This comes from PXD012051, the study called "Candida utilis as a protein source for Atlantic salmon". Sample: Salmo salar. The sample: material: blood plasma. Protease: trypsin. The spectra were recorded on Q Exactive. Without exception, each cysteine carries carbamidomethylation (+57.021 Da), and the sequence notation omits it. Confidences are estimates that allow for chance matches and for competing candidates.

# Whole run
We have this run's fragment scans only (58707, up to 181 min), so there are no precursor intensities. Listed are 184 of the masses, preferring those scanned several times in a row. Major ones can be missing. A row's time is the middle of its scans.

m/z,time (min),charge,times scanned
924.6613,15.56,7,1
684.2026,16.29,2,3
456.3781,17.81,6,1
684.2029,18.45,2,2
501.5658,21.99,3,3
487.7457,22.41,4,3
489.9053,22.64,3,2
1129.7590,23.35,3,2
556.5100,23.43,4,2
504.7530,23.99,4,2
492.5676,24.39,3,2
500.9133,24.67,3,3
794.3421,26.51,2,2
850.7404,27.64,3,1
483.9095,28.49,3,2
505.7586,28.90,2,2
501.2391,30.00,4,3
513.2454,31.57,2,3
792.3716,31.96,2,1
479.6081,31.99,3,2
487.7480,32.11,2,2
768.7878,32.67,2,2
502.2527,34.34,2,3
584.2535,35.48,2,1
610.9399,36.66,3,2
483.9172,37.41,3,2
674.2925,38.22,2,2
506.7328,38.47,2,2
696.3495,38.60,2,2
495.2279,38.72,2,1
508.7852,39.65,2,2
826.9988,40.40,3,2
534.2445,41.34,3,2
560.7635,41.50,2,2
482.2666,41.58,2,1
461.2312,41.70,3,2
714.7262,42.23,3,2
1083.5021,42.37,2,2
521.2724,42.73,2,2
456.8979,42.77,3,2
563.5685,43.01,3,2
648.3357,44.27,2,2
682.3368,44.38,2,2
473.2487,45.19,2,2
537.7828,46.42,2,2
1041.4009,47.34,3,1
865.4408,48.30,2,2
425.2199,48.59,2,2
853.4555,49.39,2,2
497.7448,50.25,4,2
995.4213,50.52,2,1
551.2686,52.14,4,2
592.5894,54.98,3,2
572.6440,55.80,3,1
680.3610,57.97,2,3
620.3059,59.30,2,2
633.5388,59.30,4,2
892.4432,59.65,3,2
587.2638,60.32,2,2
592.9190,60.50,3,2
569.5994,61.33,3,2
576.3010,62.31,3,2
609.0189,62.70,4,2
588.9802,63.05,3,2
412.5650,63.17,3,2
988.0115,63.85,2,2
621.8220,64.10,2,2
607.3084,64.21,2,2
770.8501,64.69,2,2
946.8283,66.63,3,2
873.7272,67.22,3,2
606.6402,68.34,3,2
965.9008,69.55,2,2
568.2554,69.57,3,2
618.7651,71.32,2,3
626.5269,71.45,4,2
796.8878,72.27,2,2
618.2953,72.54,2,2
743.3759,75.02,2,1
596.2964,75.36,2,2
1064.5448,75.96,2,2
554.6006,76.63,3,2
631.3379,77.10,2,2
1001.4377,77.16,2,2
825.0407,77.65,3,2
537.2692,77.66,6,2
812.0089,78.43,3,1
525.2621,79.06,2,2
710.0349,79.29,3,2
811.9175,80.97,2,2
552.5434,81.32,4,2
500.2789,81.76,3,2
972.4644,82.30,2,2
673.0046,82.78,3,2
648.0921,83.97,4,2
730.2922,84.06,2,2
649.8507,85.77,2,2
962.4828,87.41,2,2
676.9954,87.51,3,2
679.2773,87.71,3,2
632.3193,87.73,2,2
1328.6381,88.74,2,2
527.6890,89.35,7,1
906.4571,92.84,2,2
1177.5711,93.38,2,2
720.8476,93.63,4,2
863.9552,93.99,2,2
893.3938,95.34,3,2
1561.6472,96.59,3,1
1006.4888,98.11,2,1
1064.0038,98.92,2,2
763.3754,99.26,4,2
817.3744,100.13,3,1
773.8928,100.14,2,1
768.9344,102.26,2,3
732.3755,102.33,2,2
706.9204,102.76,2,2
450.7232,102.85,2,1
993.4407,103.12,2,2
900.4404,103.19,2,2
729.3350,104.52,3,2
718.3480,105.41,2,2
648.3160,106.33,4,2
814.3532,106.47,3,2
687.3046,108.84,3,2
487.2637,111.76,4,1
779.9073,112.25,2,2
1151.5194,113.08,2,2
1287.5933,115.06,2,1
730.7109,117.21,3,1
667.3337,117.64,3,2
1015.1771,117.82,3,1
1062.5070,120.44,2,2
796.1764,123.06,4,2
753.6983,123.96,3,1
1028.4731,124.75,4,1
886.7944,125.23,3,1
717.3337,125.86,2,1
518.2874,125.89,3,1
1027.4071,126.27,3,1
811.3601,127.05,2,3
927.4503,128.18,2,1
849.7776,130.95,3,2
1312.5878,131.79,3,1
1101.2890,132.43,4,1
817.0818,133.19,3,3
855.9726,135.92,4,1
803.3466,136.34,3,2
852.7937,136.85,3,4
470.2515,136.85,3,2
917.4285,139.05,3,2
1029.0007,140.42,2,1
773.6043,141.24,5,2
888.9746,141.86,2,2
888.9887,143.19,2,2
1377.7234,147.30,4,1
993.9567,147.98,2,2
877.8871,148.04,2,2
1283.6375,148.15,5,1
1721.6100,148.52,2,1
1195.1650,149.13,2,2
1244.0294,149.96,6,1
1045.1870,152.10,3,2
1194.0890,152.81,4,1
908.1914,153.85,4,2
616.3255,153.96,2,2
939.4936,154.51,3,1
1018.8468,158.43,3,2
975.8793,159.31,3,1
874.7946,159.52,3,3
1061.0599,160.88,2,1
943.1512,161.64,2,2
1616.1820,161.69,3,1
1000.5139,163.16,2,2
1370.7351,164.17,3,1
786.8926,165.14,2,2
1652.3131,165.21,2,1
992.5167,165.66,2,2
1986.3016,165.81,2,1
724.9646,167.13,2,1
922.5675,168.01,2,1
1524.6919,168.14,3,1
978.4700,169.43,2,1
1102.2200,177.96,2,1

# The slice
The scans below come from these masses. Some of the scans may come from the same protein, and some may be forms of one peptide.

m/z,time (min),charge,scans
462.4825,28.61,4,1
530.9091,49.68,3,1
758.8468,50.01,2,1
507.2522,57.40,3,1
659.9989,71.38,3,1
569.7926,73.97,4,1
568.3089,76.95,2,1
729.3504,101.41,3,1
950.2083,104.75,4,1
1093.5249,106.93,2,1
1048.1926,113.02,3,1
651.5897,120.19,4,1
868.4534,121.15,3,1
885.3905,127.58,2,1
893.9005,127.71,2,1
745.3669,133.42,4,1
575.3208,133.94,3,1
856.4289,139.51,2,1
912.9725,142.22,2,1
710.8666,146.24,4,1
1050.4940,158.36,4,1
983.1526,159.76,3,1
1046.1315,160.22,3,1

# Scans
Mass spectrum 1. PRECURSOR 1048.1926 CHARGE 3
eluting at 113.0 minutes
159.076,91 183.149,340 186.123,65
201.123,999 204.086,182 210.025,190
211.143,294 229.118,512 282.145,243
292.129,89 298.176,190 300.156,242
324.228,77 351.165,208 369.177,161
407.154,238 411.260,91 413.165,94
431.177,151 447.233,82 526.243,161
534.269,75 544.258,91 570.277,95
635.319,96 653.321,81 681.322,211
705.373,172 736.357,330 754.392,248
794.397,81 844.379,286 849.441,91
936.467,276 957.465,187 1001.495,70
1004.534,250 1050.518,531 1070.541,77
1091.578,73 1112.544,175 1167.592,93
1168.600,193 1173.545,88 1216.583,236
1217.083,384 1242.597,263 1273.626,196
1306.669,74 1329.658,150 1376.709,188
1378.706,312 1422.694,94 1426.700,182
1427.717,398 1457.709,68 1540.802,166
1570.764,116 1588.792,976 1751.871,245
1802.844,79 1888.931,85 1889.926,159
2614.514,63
What each peak is: none
Peptide matches: unknown

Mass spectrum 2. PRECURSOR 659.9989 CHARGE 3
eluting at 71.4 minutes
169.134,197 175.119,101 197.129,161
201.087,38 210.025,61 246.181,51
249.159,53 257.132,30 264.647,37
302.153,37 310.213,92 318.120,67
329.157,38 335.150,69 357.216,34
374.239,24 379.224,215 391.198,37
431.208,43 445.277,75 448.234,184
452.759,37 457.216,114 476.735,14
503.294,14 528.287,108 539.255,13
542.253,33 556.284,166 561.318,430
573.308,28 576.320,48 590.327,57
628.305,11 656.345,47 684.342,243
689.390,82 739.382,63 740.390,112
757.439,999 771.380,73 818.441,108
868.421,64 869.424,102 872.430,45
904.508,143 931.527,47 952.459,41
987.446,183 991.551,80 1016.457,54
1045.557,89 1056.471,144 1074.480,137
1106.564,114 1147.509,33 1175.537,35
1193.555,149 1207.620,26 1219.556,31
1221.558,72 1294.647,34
What each peak is: y1 +R 175.119, y2 +C 335.150, y3 +I 448.234, y4 +I 561.318, y6 +PV 757.439, y6++ 379.224, y7 +F 904.508, y7++ 452.759, y9 +N[Deamidated]S 1106.564, y10 +T 1207.620, y11 +S 1294.647, b3 +GRD 329.157, b4 +Q 457.216, b5 +V 556.284, b6 +Q 684.342, b7 +S 771.380, b8 +T 872.430, b9 +N[Deamidated] 987.446, b10 +S 1074.480, b11 +F 1221.558, y2-NH3 318.120, y3-NH3 431.208, b5-NH3 539.255, b10-H2O 1056.471, a5 528.287, a6 656.345, a11 1193.555, int(PV-CO) 169.134, int(PV) 197.129, int(PVI) 310.213
Peptide matches:
1. GRDQVQSTN[Deamidated]SFPVIICR: 99%
Protein: Ribonuclease-like 3 (LOC106604501, A0A1S3RS25)

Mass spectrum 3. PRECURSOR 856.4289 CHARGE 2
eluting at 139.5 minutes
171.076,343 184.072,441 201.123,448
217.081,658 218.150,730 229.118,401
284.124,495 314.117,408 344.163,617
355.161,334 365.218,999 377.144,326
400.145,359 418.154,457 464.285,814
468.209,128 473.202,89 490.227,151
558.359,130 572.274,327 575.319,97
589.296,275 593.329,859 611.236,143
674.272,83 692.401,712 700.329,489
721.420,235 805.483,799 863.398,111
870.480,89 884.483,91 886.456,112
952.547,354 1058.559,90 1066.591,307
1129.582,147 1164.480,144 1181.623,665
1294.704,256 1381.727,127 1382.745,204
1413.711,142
What each peak is: y2 +AK 218.150, y3 +F 365.218, y4 +V 464.285, y5 +E 593.329, y6 +V 692.401, y7 +L 805.483, y8 +F 952.547, y9 +N 1066.591, y10 +D 1181.623, y11 +L 1294.704, y12 +S 1381.727, b2 +TD 217.081, b4 +NS 418.154, y2-NH3 201.123, y5-H2O 575.319, b4-H2O 400.145, int(LD) 229.118, int(DNF) 377.144, int(LDNF) 490.227
Peptide matches:
1. TDNSLDNFLVEVFAK: 99%
Protein: Inter-alpha-trypsin inhibitor heavy chain H3 (LOC106565822, A0A1S3LD30)

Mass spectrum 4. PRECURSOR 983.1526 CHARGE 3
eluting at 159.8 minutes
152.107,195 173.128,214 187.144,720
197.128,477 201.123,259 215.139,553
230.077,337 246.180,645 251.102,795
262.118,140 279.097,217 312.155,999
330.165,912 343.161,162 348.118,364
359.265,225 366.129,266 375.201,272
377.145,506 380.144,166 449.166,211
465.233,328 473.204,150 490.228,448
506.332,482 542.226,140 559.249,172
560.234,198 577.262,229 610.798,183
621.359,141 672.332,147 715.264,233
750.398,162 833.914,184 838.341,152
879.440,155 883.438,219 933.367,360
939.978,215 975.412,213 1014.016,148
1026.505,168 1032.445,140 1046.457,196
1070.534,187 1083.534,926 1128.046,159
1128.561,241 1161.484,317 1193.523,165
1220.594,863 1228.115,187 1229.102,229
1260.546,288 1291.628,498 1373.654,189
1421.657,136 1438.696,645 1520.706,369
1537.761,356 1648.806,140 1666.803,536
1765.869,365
What each peak is: y2 +VK 246.180, y3 +I 359.265, y4 +F 506.332, y5 +D 621.359, y6 +E 750.398, y7 +E 879.440, y8 +F 1026.505, y9 +G 1083.534, y10 +H 1220.594, y10++ 610.798, y11 +A 1291.628, y12 +F 1438.696, y13 +V 1537.761, y14 +E 1666.803, y14++ 833.914, y15 +V 1765.869, y15++ 883.438, y16++ +L 939.978, y18++ +NF 1070.534, y19++ +D 1128.046, y21++ +SL 1228.115, b2 +LT 215.139, b3 +D 330.165, y12-NH3 1421.657, y14-H2O 1648.806, b2-H2O 197.128, b3-H2O 312.155, a2 187.144, int(SL-CO) 173.128, int(SL) 201.123, int(DN) 230.077, int(YS) 251.102, int(NF) 262.118, int(DY) 279.097, int(LDN) 343.161, int(DYS-H2O) 348.118, int(DYS) 366.129, int(NFL) 375.201, int(DNF) 377.145, int(TDY) 380.144, int(LDNF) 490.228
Peptide matches:
1. LTDYSLDNFLVEVFAHGFEEDFIVK: 99%
Protein: Inter-alpha-trypsin inhibitor heavy chain H3 (LOC106582936, A0A1S3P3C8)

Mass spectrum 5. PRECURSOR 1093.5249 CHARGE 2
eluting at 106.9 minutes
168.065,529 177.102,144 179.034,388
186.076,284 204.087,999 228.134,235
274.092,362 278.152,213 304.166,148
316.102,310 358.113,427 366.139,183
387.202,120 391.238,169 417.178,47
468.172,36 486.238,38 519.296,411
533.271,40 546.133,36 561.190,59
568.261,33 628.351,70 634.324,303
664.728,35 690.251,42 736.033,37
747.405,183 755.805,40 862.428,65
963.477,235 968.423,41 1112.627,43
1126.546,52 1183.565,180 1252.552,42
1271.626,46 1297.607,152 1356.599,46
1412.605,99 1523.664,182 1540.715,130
What each peak is: y2 +MK 278.152, y3 +L 391.238, y5 +GA 519.296, y6 +N[Deamidated] 634.324, y7 +I 747.405, y8 +D 862.428, y9 +T 963.477, y10 +Y 1126.546, y11 +G 1183.565, y12 +N 1297.607, y14 +QD 1540.715, b3 +GFV 304.166, b5 +QT 533.271, y14-NH3 1523.664, b6-H2O 628.351, a2 177.102
Peptide matches:
1. GFVQTIQDNGYTDIN[Deamidated]GALMK: 99%
Protein: Inter-alpha-trypsin inhibitor heavy chain H3 (LOC106565822, A0A1S3LD30)

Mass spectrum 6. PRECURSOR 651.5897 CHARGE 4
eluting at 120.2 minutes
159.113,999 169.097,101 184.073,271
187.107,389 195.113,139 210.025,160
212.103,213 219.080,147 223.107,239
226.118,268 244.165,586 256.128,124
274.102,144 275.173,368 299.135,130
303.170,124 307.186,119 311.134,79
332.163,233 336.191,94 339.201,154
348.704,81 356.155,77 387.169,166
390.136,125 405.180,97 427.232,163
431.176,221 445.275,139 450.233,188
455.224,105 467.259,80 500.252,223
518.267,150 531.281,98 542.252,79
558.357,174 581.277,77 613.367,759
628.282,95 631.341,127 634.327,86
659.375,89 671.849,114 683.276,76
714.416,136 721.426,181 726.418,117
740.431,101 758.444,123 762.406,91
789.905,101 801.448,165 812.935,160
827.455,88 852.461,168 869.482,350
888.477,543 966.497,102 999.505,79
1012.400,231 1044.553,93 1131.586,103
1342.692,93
What each peak is: y2 +QK 275.173, y5 +PQI 613.367, y5++ 307.186, y6 +T 714.416, y7 +S 801.448, y8 +S 888.477, y10 +GV 1044.553, y11 +S 1131.586, y13 +PN 1342.692, y13++ 671.849, b2 +SV 187.107, b4 +SM 405.180, b5 +I 518.267, b6 +I 631.341, y6-H2O++ 348.704, b2-H2O 169.097, b3-H2O 256.128, b4-H2O 387.169, b5-H2O 500.252, b7-H2O 726.418, a2 159.113, int(PN) 212.103, int(SM) 219.080, int(PQ) 226.118, int(TDG) 274.102, int(PNS) 299.135, int(SMI) 332.163, int(PQI) 339.201, int(PNSG) 356.155, int(PNSGV) 455.224, int(PQIQ) 467.259, int(PNSGVS) 542.252
Peptide matches:
1. SVSMIILLTDGMPNSGVSSTPQIQK: 99%
Protein: Inter-alpha-trypsin inhibitor heavy chain H3 (LOC106565822, A0A1S3LD30)

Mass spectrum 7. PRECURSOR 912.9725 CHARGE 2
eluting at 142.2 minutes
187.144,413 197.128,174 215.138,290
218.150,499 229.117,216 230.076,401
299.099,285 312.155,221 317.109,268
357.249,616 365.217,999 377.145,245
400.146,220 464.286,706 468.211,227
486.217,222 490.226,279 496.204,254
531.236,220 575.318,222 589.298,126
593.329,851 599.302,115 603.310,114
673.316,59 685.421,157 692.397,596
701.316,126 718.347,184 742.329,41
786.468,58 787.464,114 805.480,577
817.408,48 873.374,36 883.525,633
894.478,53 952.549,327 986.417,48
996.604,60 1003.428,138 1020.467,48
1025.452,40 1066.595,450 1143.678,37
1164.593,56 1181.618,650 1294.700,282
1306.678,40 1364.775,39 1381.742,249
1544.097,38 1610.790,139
Against scan 3, this peptide measures about 113.09 Da heavier. The peaks in common include that scan's y5, y6, y7, y8, y9, y10, y11 and y12. Moved by the same mass: scan 3's b4 to 531.236 (b5 here).
What each peak is: y2 +AK 218.150, y3 +F 365.217, y4 +V 464.286, y5 +E 593.329, y6 +V 692.397, y7 +L 805.480, y8 +F 952.549, y9 +N 1066.595, y10 +D 1181.618, y11 +L 1294.700, y12 +S 1381.742, y14 +DN 1610.790, b2 +LT 215.138, b5 +DNS 531.236, b9 1020.467, y5-H2O 575.318, y7-H2O 787.464, y10-NH3 1164.593, b2-H2O 197.128, b3-H2O 312.155, b7-NH3 742.329, b9-NH3 1003.428, a2 187.144, int(LD) 229.117, int(DN) 230.076, int(DNS-H2O) 299.099, int(DNS) 317.109, int(DNF) 377.145, int(LDNF) 490.226
Peptide matches:
1. LTDNSLDNFLVEVFAK: 99%
Protein: Inter-alpha-trypsin inhibitor heavy chain H3 (LOC106565822, A0A1S3LD30)

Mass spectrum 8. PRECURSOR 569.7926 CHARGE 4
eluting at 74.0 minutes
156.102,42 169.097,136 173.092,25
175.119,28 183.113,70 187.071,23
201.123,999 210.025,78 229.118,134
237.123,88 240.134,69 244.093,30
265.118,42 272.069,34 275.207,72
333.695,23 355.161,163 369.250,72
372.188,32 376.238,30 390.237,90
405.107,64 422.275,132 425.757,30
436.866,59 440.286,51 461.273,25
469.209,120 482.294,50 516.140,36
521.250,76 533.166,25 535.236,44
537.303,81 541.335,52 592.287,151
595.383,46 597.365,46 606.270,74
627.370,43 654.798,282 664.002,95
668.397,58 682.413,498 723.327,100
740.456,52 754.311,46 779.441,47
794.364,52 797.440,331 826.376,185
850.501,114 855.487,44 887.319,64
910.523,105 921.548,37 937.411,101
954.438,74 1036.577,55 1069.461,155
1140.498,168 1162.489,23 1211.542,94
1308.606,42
What each peak is: none
Peptide matches: not identified

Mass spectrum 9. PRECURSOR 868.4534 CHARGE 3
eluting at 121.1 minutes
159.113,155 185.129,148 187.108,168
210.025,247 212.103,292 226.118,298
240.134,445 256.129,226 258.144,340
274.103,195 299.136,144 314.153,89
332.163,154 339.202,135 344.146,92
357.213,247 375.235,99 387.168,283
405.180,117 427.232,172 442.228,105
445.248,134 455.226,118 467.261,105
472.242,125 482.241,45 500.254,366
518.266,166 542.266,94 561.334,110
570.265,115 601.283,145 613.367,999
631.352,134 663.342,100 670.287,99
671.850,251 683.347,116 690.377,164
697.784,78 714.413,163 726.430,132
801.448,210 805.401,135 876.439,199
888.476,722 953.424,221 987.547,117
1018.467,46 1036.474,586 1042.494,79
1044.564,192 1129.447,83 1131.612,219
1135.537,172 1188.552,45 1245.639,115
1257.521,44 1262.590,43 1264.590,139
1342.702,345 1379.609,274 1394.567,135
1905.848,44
Same neutral mass as scan 6, in a different charge state. The peaks in common include scan 6's b6, y5, y6, y7, y8, y10, y13 and y13++.
What each peak is: y5 613.367, y6 +T 714.413, y7 +S 801.448, y8 +S 888.476, y9 +V 987.547, y10 +G 1044.564, y11 +S 1131.612, y12 +N 1245.639, y13 +P 1342.702, y13++ 671.850, b2 +SV 187.108, b4 +SM 405.180, b5 +I 518.266, b6 +I 631.352, y2-NH3 258.144, y13-NH3++ 663.342, b3-H2O 256.129, b4-H2O 387.168, b5-H2O 500.254, b7-H2O 726.430, a2 159.113, int(PN) 212.103, int(PQ) 226.118, int(TDG) 274.103, int(PNS) 299.136, int(SMI-H2O) 314.153, int(SMI) 332.163, int(PQI) 339.202, int(SMII) 445.248, int(PNSGV) 455.226, int(PQIQ) 467.261
Peptide matches:
1. SVSMIILLTDGMPNSGVSSTPQIQK: 99%
Protein: Inter-alpha-trypsin inhibitor heavy chain H3 (LOC106565822, A0A1S3LD30)

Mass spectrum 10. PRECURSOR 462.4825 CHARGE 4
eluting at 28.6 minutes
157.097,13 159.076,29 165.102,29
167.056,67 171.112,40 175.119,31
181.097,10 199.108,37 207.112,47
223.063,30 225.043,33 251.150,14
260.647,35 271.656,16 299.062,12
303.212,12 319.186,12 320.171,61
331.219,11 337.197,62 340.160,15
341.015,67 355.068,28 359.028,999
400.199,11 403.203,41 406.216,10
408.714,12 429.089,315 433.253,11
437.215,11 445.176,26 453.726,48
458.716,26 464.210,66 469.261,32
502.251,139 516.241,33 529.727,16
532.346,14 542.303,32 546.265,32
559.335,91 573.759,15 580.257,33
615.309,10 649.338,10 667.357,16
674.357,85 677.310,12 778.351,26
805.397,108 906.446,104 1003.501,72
What each peak is: y2 +RK 303.212, y4 +QQ 559.335, y5 +D 674.357, y6 +M 805.397, y6++ 403.203, y7 +T 906.446, y7++ 453.726, y8 +P 1003.501, y8++ 502.251, b3 +KAH 337.197, y4-NH3 542.303, y4-NH3++ 271.656, y9-NH3++ 573.759, b3-H2O 319.186, b3-NH3 320.171, b4-NH3 433.253, b5-NH3++ 260.647, b6-NH3 667.357, int(PTMD) 445.176
Peptide matches:
1. KAHISFCPTMDQQRK: 99%
Protein: Inter-alpha-trypsin inhibitor heavy chain H3 (LOC106565822, A0A1S3LD30)

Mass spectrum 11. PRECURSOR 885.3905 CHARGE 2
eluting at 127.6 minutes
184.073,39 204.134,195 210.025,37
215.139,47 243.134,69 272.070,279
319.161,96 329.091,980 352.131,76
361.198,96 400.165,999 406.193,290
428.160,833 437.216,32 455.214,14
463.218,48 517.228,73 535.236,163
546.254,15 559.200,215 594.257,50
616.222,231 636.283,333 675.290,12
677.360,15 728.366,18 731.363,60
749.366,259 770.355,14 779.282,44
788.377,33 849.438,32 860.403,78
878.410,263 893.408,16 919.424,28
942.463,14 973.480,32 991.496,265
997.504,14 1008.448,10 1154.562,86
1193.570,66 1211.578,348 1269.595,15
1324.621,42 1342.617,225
What each peak is: y2 +GK 204.134, y3 +D 319.161, y4 +S 406.193, y5 +E 535.236, y6 +T 636.283, y7 +L 749.366, y8 +E 878.410, y9 +L 991.496, y10 +Y 1154.562, y11 +G 1211.578, y12 +M 1342.617, b2 +CQ[Ammonia-loss] 272.070, b3 +G 329.091, b4 +V 428.160, b5 +M 559.200, b6 +G 616.222, b7 +Y 779.282, y5-H2O 517.228, y7-H2O 731.363, y8-H2O 860.403, y9-H2O 973.480, y11-H2O 1193.570, a4 400.165, int(LT) 215.139, int(LE) 243.134, int(MGY) 352.131, int(GYLE) 463.218
Peptide matches:
1. CQ[Ammonia-loss]GVMGYLELTESDGK: 75%
Protein: Ribonuclease-like 3 (LOC106604501, A0A1S3RS25), if the peptide is right

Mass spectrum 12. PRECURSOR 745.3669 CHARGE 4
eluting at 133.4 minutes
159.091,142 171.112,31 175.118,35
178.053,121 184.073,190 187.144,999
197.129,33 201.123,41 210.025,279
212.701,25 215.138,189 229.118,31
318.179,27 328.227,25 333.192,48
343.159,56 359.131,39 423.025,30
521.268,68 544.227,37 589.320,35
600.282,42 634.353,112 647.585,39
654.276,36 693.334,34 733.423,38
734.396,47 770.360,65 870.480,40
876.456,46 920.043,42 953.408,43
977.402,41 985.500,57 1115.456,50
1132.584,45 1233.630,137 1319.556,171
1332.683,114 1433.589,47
What each peak is: y2 +WK 333.192, y4 +ST 521.268, y5 +I 634.353, y6 +V 733.423, y7 +H 870.480, y8 +D 985.500, y9 +F 1132.584, y10 +T 1233.630, y11 +V 1332.683, y19+++ 770.360, b2 +TI 215.138, b3 +L 328.227, b2-H2O 197.129, a2 187.144, int(GI) 171.112, int(VT) 201.123, int(DL) 229.118, int(FGI) 318.179, int(LND) 343.159, immonium W 159.091
Peptide matches:
1. TILNDLHEDDYFGIVTFDHVISTWK: 99%
Protein: Inter-alpha-trypsin inhibitor heavy chain H3 (LOC106565822, A0A1S3LD30)

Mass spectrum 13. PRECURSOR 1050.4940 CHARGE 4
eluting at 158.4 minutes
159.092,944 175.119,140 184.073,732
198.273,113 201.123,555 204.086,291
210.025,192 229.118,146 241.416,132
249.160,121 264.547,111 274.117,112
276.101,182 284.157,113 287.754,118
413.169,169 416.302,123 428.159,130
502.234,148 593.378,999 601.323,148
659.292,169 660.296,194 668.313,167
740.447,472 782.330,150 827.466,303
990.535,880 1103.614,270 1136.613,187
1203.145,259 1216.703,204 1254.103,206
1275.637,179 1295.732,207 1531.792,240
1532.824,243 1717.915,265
What each peak is: y5 593.378, y6 +F 740.447, y7 +S 827.466, y8 +Y 990.535, y9 +I 1103.614, y10 +L 1216.703, y13 +AED 1531.792, y15 +SV 1717.915, y22++ 1254.103, b2 +DI 229.118, b4 +WS 502.234, b6 +GT 660.296, a2 201.123, int(WS) 274.117, int(SMG) 276.101, int(PEGE) 413.169, immonium W 159.092
Peptide matches:
1. DIWSGTPEGEFVSMGVYSSSN[Deamidated]SYSVAEDLIYSFPVHIK: 70%
2. DIWSGTPEGEFVSMGVYSSSNSYSVAEDLIYSFPVHIK picked at isotope +1: 20%
A deamidated peptide is hard to tell from a heavier isotope of the unmodified one.
Protein: Malate dehydrogenase (MDHC, B5X2Q1)

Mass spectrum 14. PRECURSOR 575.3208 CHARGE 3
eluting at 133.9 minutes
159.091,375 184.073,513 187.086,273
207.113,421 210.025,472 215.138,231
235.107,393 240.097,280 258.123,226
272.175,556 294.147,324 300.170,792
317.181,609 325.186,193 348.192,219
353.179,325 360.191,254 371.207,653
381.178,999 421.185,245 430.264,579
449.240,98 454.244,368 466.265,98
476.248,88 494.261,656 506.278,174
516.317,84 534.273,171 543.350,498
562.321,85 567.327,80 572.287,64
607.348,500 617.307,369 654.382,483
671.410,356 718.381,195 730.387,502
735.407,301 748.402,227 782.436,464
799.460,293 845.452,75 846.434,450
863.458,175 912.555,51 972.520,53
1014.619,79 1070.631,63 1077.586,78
What each peak is: y2 +M[Oxidation]K 294.147, y3 +S 381.178, y4 +L 494.261, y5 +L 607.348, y6 +Q 735.407, y7 +Q 863.458, y9 +TI 1077.586, b2 +LW 300.170, b3 +A 371.207, b4 +Y 534.273, b6 +LT 748.402, y3-CH4SO 317.181, y4-CH4SO 430.264, y4-H2O 476.248, y5-CH4SO 543.350, y6-CH4SO 671.410, y6-NH3 718.381, y7-CH4SO 799.460, y7-H2O 845.452, y7-NH3 846.434, y8-CH4SO 912.555, b6-H2O 730.387, b8-NH3 972.520, a2 272.175, a4 506.278, int(AY-CO) 207.113, int(LT) 215.138, int(AY) 235.107, int(WA) 258.123, int(AYL) 348.192, int(WAY) 421.185, int(AYLT) 449.240, immonium W 159.091
Peptide matches:
1. LWAYLTIQQLLSM[Oxidation]K: 99%
Protein: Inter-alpha-trypsin inhibitor heavy chain H3 (LOC106565822, A0A1S3LD30)

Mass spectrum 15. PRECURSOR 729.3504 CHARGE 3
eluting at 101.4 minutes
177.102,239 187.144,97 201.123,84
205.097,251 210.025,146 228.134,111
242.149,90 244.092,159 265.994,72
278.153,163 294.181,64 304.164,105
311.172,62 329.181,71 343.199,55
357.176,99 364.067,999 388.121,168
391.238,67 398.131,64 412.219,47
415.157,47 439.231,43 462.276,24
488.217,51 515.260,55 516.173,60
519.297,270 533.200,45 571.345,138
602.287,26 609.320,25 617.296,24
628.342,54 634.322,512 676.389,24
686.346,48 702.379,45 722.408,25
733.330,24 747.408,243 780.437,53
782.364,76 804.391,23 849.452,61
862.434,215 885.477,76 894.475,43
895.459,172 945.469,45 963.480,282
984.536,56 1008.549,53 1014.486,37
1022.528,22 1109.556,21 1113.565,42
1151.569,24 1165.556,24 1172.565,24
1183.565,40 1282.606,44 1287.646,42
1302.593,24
The same neutral mass as scan 5, in a different charge state, but 6 min earlier. Shared peaks include scan 5's y2, y3, y5, y6, y7, y8, y9 and y11.
What each peak is: y2 +MK 278.153, y3 +L 391.238, y4 +A 462.276, y5 +G 519.297, y6 +N[Deamidated] 634.322, y7 +I 747.408, y8 +D 862.434, y9 +T 963.480, y11 +GY 1183.565, b2 +GF 205.097, b3 +V 304.164, y6-NH3 617.296, y9-H2O 945.469, y11-H2O 1165.556, b5-H2O 515.260, b6-H2O 628.342, a2 177.102, int(VQ) 228.134, int(IQ) 242.149, int(QD) 244.092, int(VQT-H2O) 311.172, int(VQT) 329.181, int(QTI) 343.199, int(IQD) 357.176, int(QDNG) 415.157
Peptide matches:
1. GFVQTIQDNGYTDIN[Deamidated]GALMK: 99%
Protein: Inter-alpha-trypsin inhibitor heavy chain H3 (LOC106565822, A0A1S3LD30)

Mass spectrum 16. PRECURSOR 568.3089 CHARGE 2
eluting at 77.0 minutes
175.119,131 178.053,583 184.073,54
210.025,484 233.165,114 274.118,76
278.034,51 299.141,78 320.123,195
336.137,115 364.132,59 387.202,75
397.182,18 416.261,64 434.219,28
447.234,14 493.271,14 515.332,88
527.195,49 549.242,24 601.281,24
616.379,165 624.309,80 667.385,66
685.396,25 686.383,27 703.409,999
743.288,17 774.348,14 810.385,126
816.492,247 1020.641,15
What each peak is: y1 +R 175.119, y3 +QL 416.261, y4 +V 515.332, y5 +T 616.379, y6 +S 703.409, y7 +I 816.492, b3 +GDF 320.123, y6-H2O 685.396, y6-NH3 686.383
Peptide matches:
1. GDFISTVQLR: 99%
Protein: a variant or close relative of Malate dehydrogenase (MDHC, B5X2Q1)

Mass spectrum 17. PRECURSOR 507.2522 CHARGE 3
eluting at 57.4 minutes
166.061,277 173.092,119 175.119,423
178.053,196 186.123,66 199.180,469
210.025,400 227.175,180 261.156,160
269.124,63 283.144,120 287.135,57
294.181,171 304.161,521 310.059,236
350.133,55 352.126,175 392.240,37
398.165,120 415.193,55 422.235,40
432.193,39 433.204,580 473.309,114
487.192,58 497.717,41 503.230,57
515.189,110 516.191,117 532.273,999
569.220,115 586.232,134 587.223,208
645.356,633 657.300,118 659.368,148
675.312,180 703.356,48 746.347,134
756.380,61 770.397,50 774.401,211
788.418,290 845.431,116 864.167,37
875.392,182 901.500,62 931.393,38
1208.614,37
What each peak is: y1 +R 175.119, y2 +E 304.161, y3 +E 433.204, y4 +V 532.273, y5 +L 645.356, y6 +E 774.401, y7 +A 845.431, b2 +GK 186.123, b4 +MD 432.193, b5 +A 503.230, b7 +TA 675.312, b8 +A 746.347, b9 +E 875.392, y2-NH3 287.135, y3-H2O 415.193, b7-H2O 657.300, int(AT) 173.092
Peptide matches:
1. GKMDATAAELVEER: 99%
Protein: Malate dehydrogenase (MDHC, B5X2Q1)

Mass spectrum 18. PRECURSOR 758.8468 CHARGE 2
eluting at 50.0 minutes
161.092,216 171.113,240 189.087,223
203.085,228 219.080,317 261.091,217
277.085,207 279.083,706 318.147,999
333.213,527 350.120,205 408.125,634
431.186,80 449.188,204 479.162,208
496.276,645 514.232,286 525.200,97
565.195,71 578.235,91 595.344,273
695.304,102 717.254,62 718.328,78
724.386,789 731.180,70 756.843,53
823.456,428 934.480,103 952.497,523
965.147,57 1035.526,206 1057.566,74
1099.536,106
What each peak is: y3 +SVK 333.213, y4 +Y 496.276, y5 +V 595.344, y6 +E 724.386, y7 +V 823.456, y8 +E 952.497, y9 +M[Oxidation] 1099.536, b2 +ST 189.087, b5 +DNM[Oxidation] 565.195, y8-H2O 934.480, a2 161.092, int(M[Oxidation]E) 277.085
Peptide matches:
1. STDNM[Oxidation]EVEVYSVK: 99%
Protein: Inter-alpha-trypsin inhibitor heavy chain H3 (LOC106565822, A0A1S3LD30)

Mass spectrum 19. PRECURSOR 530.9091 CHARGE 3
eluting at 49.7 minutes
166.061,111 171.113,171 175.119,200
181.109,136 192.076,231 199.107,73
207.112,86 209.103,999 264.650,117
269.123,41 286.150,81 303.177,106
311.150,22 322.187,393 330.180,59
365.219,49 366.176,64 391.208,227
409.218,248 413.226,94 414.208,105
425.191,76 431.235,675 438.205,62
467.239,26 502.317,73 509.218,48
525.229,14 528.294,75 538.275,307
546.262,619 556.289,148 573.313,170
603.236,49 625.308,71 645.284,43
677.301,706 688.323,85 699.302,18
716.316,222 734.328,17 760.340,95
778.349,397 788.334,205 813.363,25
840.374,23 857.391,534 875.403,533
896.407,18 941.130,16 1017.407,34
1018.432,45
What each peak is: y1 +R 175.119, y2 +Q 303.177, y3 +Q 431.235, y4 +D 546.262, y5 +M 677.301, y6 +T 778.349, y7 +P 875.403, y7++ 438.205, y12++ 760.340, b2 +AH 209.103, b3 +I 322.187, b4 +S 409.218, b5 +F 556.289, b6 +C 716.316, b7 +P 813.363, y2-NH3 286.150, y3-H2O 413.226, y3-NH3 414.208, y7-H2O 857.391, y8-H2O++ 509.218, b4-H2O 391.208, b5-H2O 538.275, b8-H2O 896.407, a2 181.109, a5 528.294, a6 688.323, precursor-NH3+++ 525.229, int(PT-CO) 171.113, int(PT) 199.107
Peptide matches:
1. AHISFCPTMDQQR: 99%
Protein: Inter-alpha-trypsin inhibitor heavy chain H3 (LOC106565822, A0A1S3LD30)

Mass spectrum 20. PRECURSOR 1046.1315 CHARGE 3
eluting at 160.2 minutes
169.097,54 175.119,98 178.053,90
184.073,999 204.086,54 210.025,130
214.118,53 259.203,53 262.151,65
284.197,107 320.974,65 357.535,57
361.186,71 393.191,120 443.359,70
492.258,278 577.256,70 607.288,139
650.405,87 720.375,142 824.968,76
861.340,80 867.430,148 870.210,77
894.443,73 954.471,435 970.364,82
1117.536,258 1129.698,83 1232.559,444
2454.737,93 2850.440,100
What each peak is: y1 +R 175.119, y2 +S 262.151, y3 +M 393.191, y4 +V 492.258, y5 +D 607.288, y6 +L 720.375, y7 +F 867.430, y8 +S 954.471, y9 +Y 1117.536, y10 +D 1232.559
Peptide matches:
1. DAMGGNM[Oxidation]SLFCLGFGNDVDYSFLDVMSR picked at isotope +2: 40%
2. DAM[Oxidation]GGNMSLFCLGFGNDVDYSFLDVMSR picked at isotope +2: 40%
Same sequence; the site is what is uncertain.
Protein: Inter-alpha-trypsin inhibitor heavy chain H3 (LOC106565822, A0A1S3LD30), if the peptide is right

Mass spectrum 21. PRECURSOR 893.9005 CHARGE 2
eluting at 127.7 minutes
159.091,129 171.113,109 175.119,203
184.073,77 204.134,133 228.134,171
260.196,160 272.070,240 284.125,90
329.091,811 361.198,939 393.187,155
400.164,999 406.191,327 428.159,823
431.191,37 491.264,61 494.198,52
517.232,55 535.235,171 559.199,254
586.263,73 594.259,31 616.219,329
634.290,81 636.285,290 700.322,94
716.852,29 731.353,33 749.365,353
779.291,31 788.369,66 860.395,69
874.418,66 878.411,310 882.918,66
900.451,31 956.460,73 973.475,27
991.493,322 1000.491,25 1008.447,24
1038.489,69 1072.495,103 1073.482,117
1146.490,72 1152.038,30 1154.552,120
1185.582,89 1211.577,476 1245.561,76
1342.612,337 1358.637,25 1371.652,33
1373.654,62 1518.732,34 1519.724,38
What each peak is: y2 +GK 204.134, y4 +SD 406.191, y5 +E 535.235, y6 +T 636.285, y7 +L 749.365, y8 +E 878.411, y9 +L 991.493, y10 +Y 1154.552, y11 +G 1211.577, y12 +M 1342.612, y7-H2O 731.353, y8-H2O 860.395, y8-NH3++ 431.191, y9-H2O 973.475, b2-NH3 272.070, b3-NH3 329.091, b4-NH3 428.159, b5-NH3 559.199, b6-NH3 616.219, b7-NH3 779.291
Peptide matches:
1. CQGVMGYLELTESDGK: 98%
Protein: Ribonuclease-like 3 (LOC106604501, A0A1S3RS25)

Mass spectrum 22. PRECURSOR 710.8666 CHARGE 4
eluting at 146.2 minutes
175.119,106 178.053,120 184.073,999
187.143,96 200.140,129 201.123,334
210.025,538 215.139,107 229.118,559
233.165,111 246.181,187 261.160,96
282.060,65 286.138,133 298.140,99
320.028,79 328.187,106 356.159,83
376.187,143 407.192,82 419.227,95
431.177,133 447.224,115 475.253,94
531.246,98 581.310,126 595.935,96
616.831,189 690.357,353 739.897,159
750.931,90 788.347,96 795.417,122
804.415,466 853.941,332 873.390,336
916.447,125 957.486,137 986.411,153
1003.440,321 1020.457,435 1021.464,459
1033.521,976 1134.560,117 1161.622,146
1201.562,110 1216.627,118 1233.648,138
What each peak is: y2 +VK 246.181, y9 1033.521, y10 +K 1161.622, y10++ 581.310, y11++ +A 616.831, y12++ +F 690.357, y13++ +V 739.897, y14++ +E 804.415, y15++ +V 853.941, b2 +LT 215.139, b5 +DNS 531.246, b8 +LDN 873.390, b9 +F 1020.457, y14-H2O++ 795.417, b9-NH3 1003.440, a2 187.143, int(AK) 200.140, int(SL) 201.123, int(LD) 229.118, int(FL-CO) 233.165, int(FL) 261.160, int(VEV) 328.187, int(EVF) 376.187, int(EVFA) 447.224, int(VEVF) 475.253, b9 M+1 1021.464
Peptide matches:
1. LTDNSLDNFLVEVFAKGPEEDFIVK picked at isotope +1: 99%
Protein: Inter-alpha-trypsin inhibitor heavy chain H3 (LOC106565822, A0A1S3LD30)

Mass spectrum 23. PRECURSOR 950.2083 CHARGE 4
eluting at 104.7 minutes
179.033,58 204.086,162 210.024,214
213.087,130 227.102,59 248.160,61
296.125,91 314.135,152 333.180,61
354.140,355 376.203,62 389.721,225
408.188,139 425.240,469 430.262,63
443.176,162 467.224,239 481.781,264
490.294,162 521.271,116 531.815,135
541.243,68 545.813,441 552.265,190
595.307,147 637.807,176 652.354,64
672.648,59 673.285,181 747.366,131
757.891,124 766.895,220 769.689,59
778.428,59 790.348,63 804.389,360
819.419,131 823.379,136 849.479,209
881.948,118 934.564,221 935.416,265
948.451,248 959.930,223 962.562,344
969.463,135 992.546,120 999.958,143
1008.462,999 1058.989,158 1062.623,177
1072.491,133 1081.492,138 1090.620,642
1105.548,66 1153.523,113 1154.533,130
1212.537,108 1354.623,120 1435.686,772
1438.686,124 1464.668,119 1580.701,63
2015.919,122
What each peak is: none
Peptide matches: unidentified

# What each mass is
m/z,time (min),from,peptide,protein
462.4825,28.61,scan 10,KAHISFCPTMDQQRK,Inter-alpha-trypsin inhibitor heavy chain H3 (A0A1S3LD30)
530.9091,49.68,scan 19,AHISFCPTMDQQR,Inter-alpha-trypsin inhibitor heavy chain H3 (A0A1S3LD30)
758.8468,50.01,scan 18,STDNM[Oxidation]EVEVYSVK,Inter-alpha-trypsin inhibitor heavy chain H3 (A0A1S3LD30)
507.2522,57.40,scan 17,GKMDATAAELVEER,MDHC
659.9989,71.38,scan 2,GRDQVQSTN[Deamidated]SFPVIICR,Ribonuclease-like 3 (A0A1S3RS25)
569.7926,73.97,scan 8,unknown,-
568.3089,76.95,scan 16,GDFISTVQLR,a variant or close relative of MDHC
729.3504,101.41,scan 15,GFVQTIQDNGYTDIN[Deamidated]GALMK,Inter-alpha-trypsin inhibitor heavy chain H3 (A0A1S3LD30)
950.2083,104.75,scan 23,unknown,-
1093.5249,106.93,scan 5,GFVQTIQDNGYTDIN[Deamidated]GALMK,Inter-alpha-trypsin inhibitor heavy chain H3 (A0A1S3LD30)
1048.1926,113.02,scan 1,unknown,-
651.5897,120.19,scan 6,SVSMIILLTDGMPNSGVSSTPQIQK,Inter-alpha-trypsin inhibitor heavy chain H3 (A0A1S3LD30)
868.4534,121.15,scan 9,SVSMIILLTDGMPNSGVSSTPQIQK,Inter-alpha-trypsin inhibitor heavy chain H3 (A0A1S3LD30)
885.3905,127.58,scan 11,CQ[Ammonia-loss]GVMGYLELTESDGK (uncertain),"Ribonuclease-like 3 (A0A1S3RS25), if the peptide is right"
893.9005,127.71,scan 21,CQGVMGYLELTESDGK,Ribonuclease-like 3 (A0A1S3RS25)
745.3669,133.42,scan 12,TILNDLHEDDYFGIVTFDHVISTWK,Inter-alpha-trypsin inhibitor heavy chain H3 (A0A1S3LD30)
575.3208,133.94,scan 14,LWAYLTIQQLLSM[Oxidation]K,Inter-alpha-trypsin inhibitor heavy chain H3 (A0A1S3LD30)
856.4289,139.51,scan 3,TDNSLDNFLVEVFAK,Inter-alpha-trypsin inhibitor heavy chain H3 (A0A1S3LD30)
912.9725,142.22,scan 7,LTDNSLDNFLVEVFAK,Inter-alpha-trypsin inhibitor heavy chain H3 (A0A1S3LD30)
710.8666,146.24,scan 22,LTDNSLDNFLVEVFAKGPEEDFIVK picked at isotope +1,Inter-alpha-trypsin inhibitor heavy chain H3 (A0A1S3LD30)
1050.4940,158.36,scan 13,DIWSGTPEGEFVSMGVYSSSN[Deamidated]SYSVAEDLIYSFPVHIK (uncertain),MDHC
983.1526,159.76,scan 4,LTDYSLDNFLVEVFAHGFEEDFIVK,Inter-alpha-trypsin inhibitor heavy chain H3 (A0A1S3P3C8)
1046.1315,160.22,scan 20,DAMGGNM[Oxidation]SLFCLGFGNDVDYSFLDVMSR picked at isotope +2 (only a guess),"Inter-alpha-trypsin inhibitor heavy chain H3 (A0A1S3LD30), if the peptide is right"

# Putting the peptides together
- Scans 2 and 21: 2 peptides of Ribonuclease-like 3 (LOC106604501, A0A1S3RS25). These scans cover residues 47-62 and 90-106 of its 147 residues. Scan 11 may belong here too.
- Scans 3, 5, 6, 7, 9, 10, 12, 14, 15, 18, 19 and 22: 10 peptides of Inter-alpha-trypsin inhibitor heavy chain H3 (LOC106565822, A0A1S3LD30). These scans cover residues 47-59, 230-244, 319-343, 359-378, 396-420, 517-541 and 567-580 of its 909 residues. Scan 20 may belong here too.
- Scans 13, 16 and 17: 3 peptides of Malate dehydrogenase (MDHC, B5X2Q1) or of its close relatives.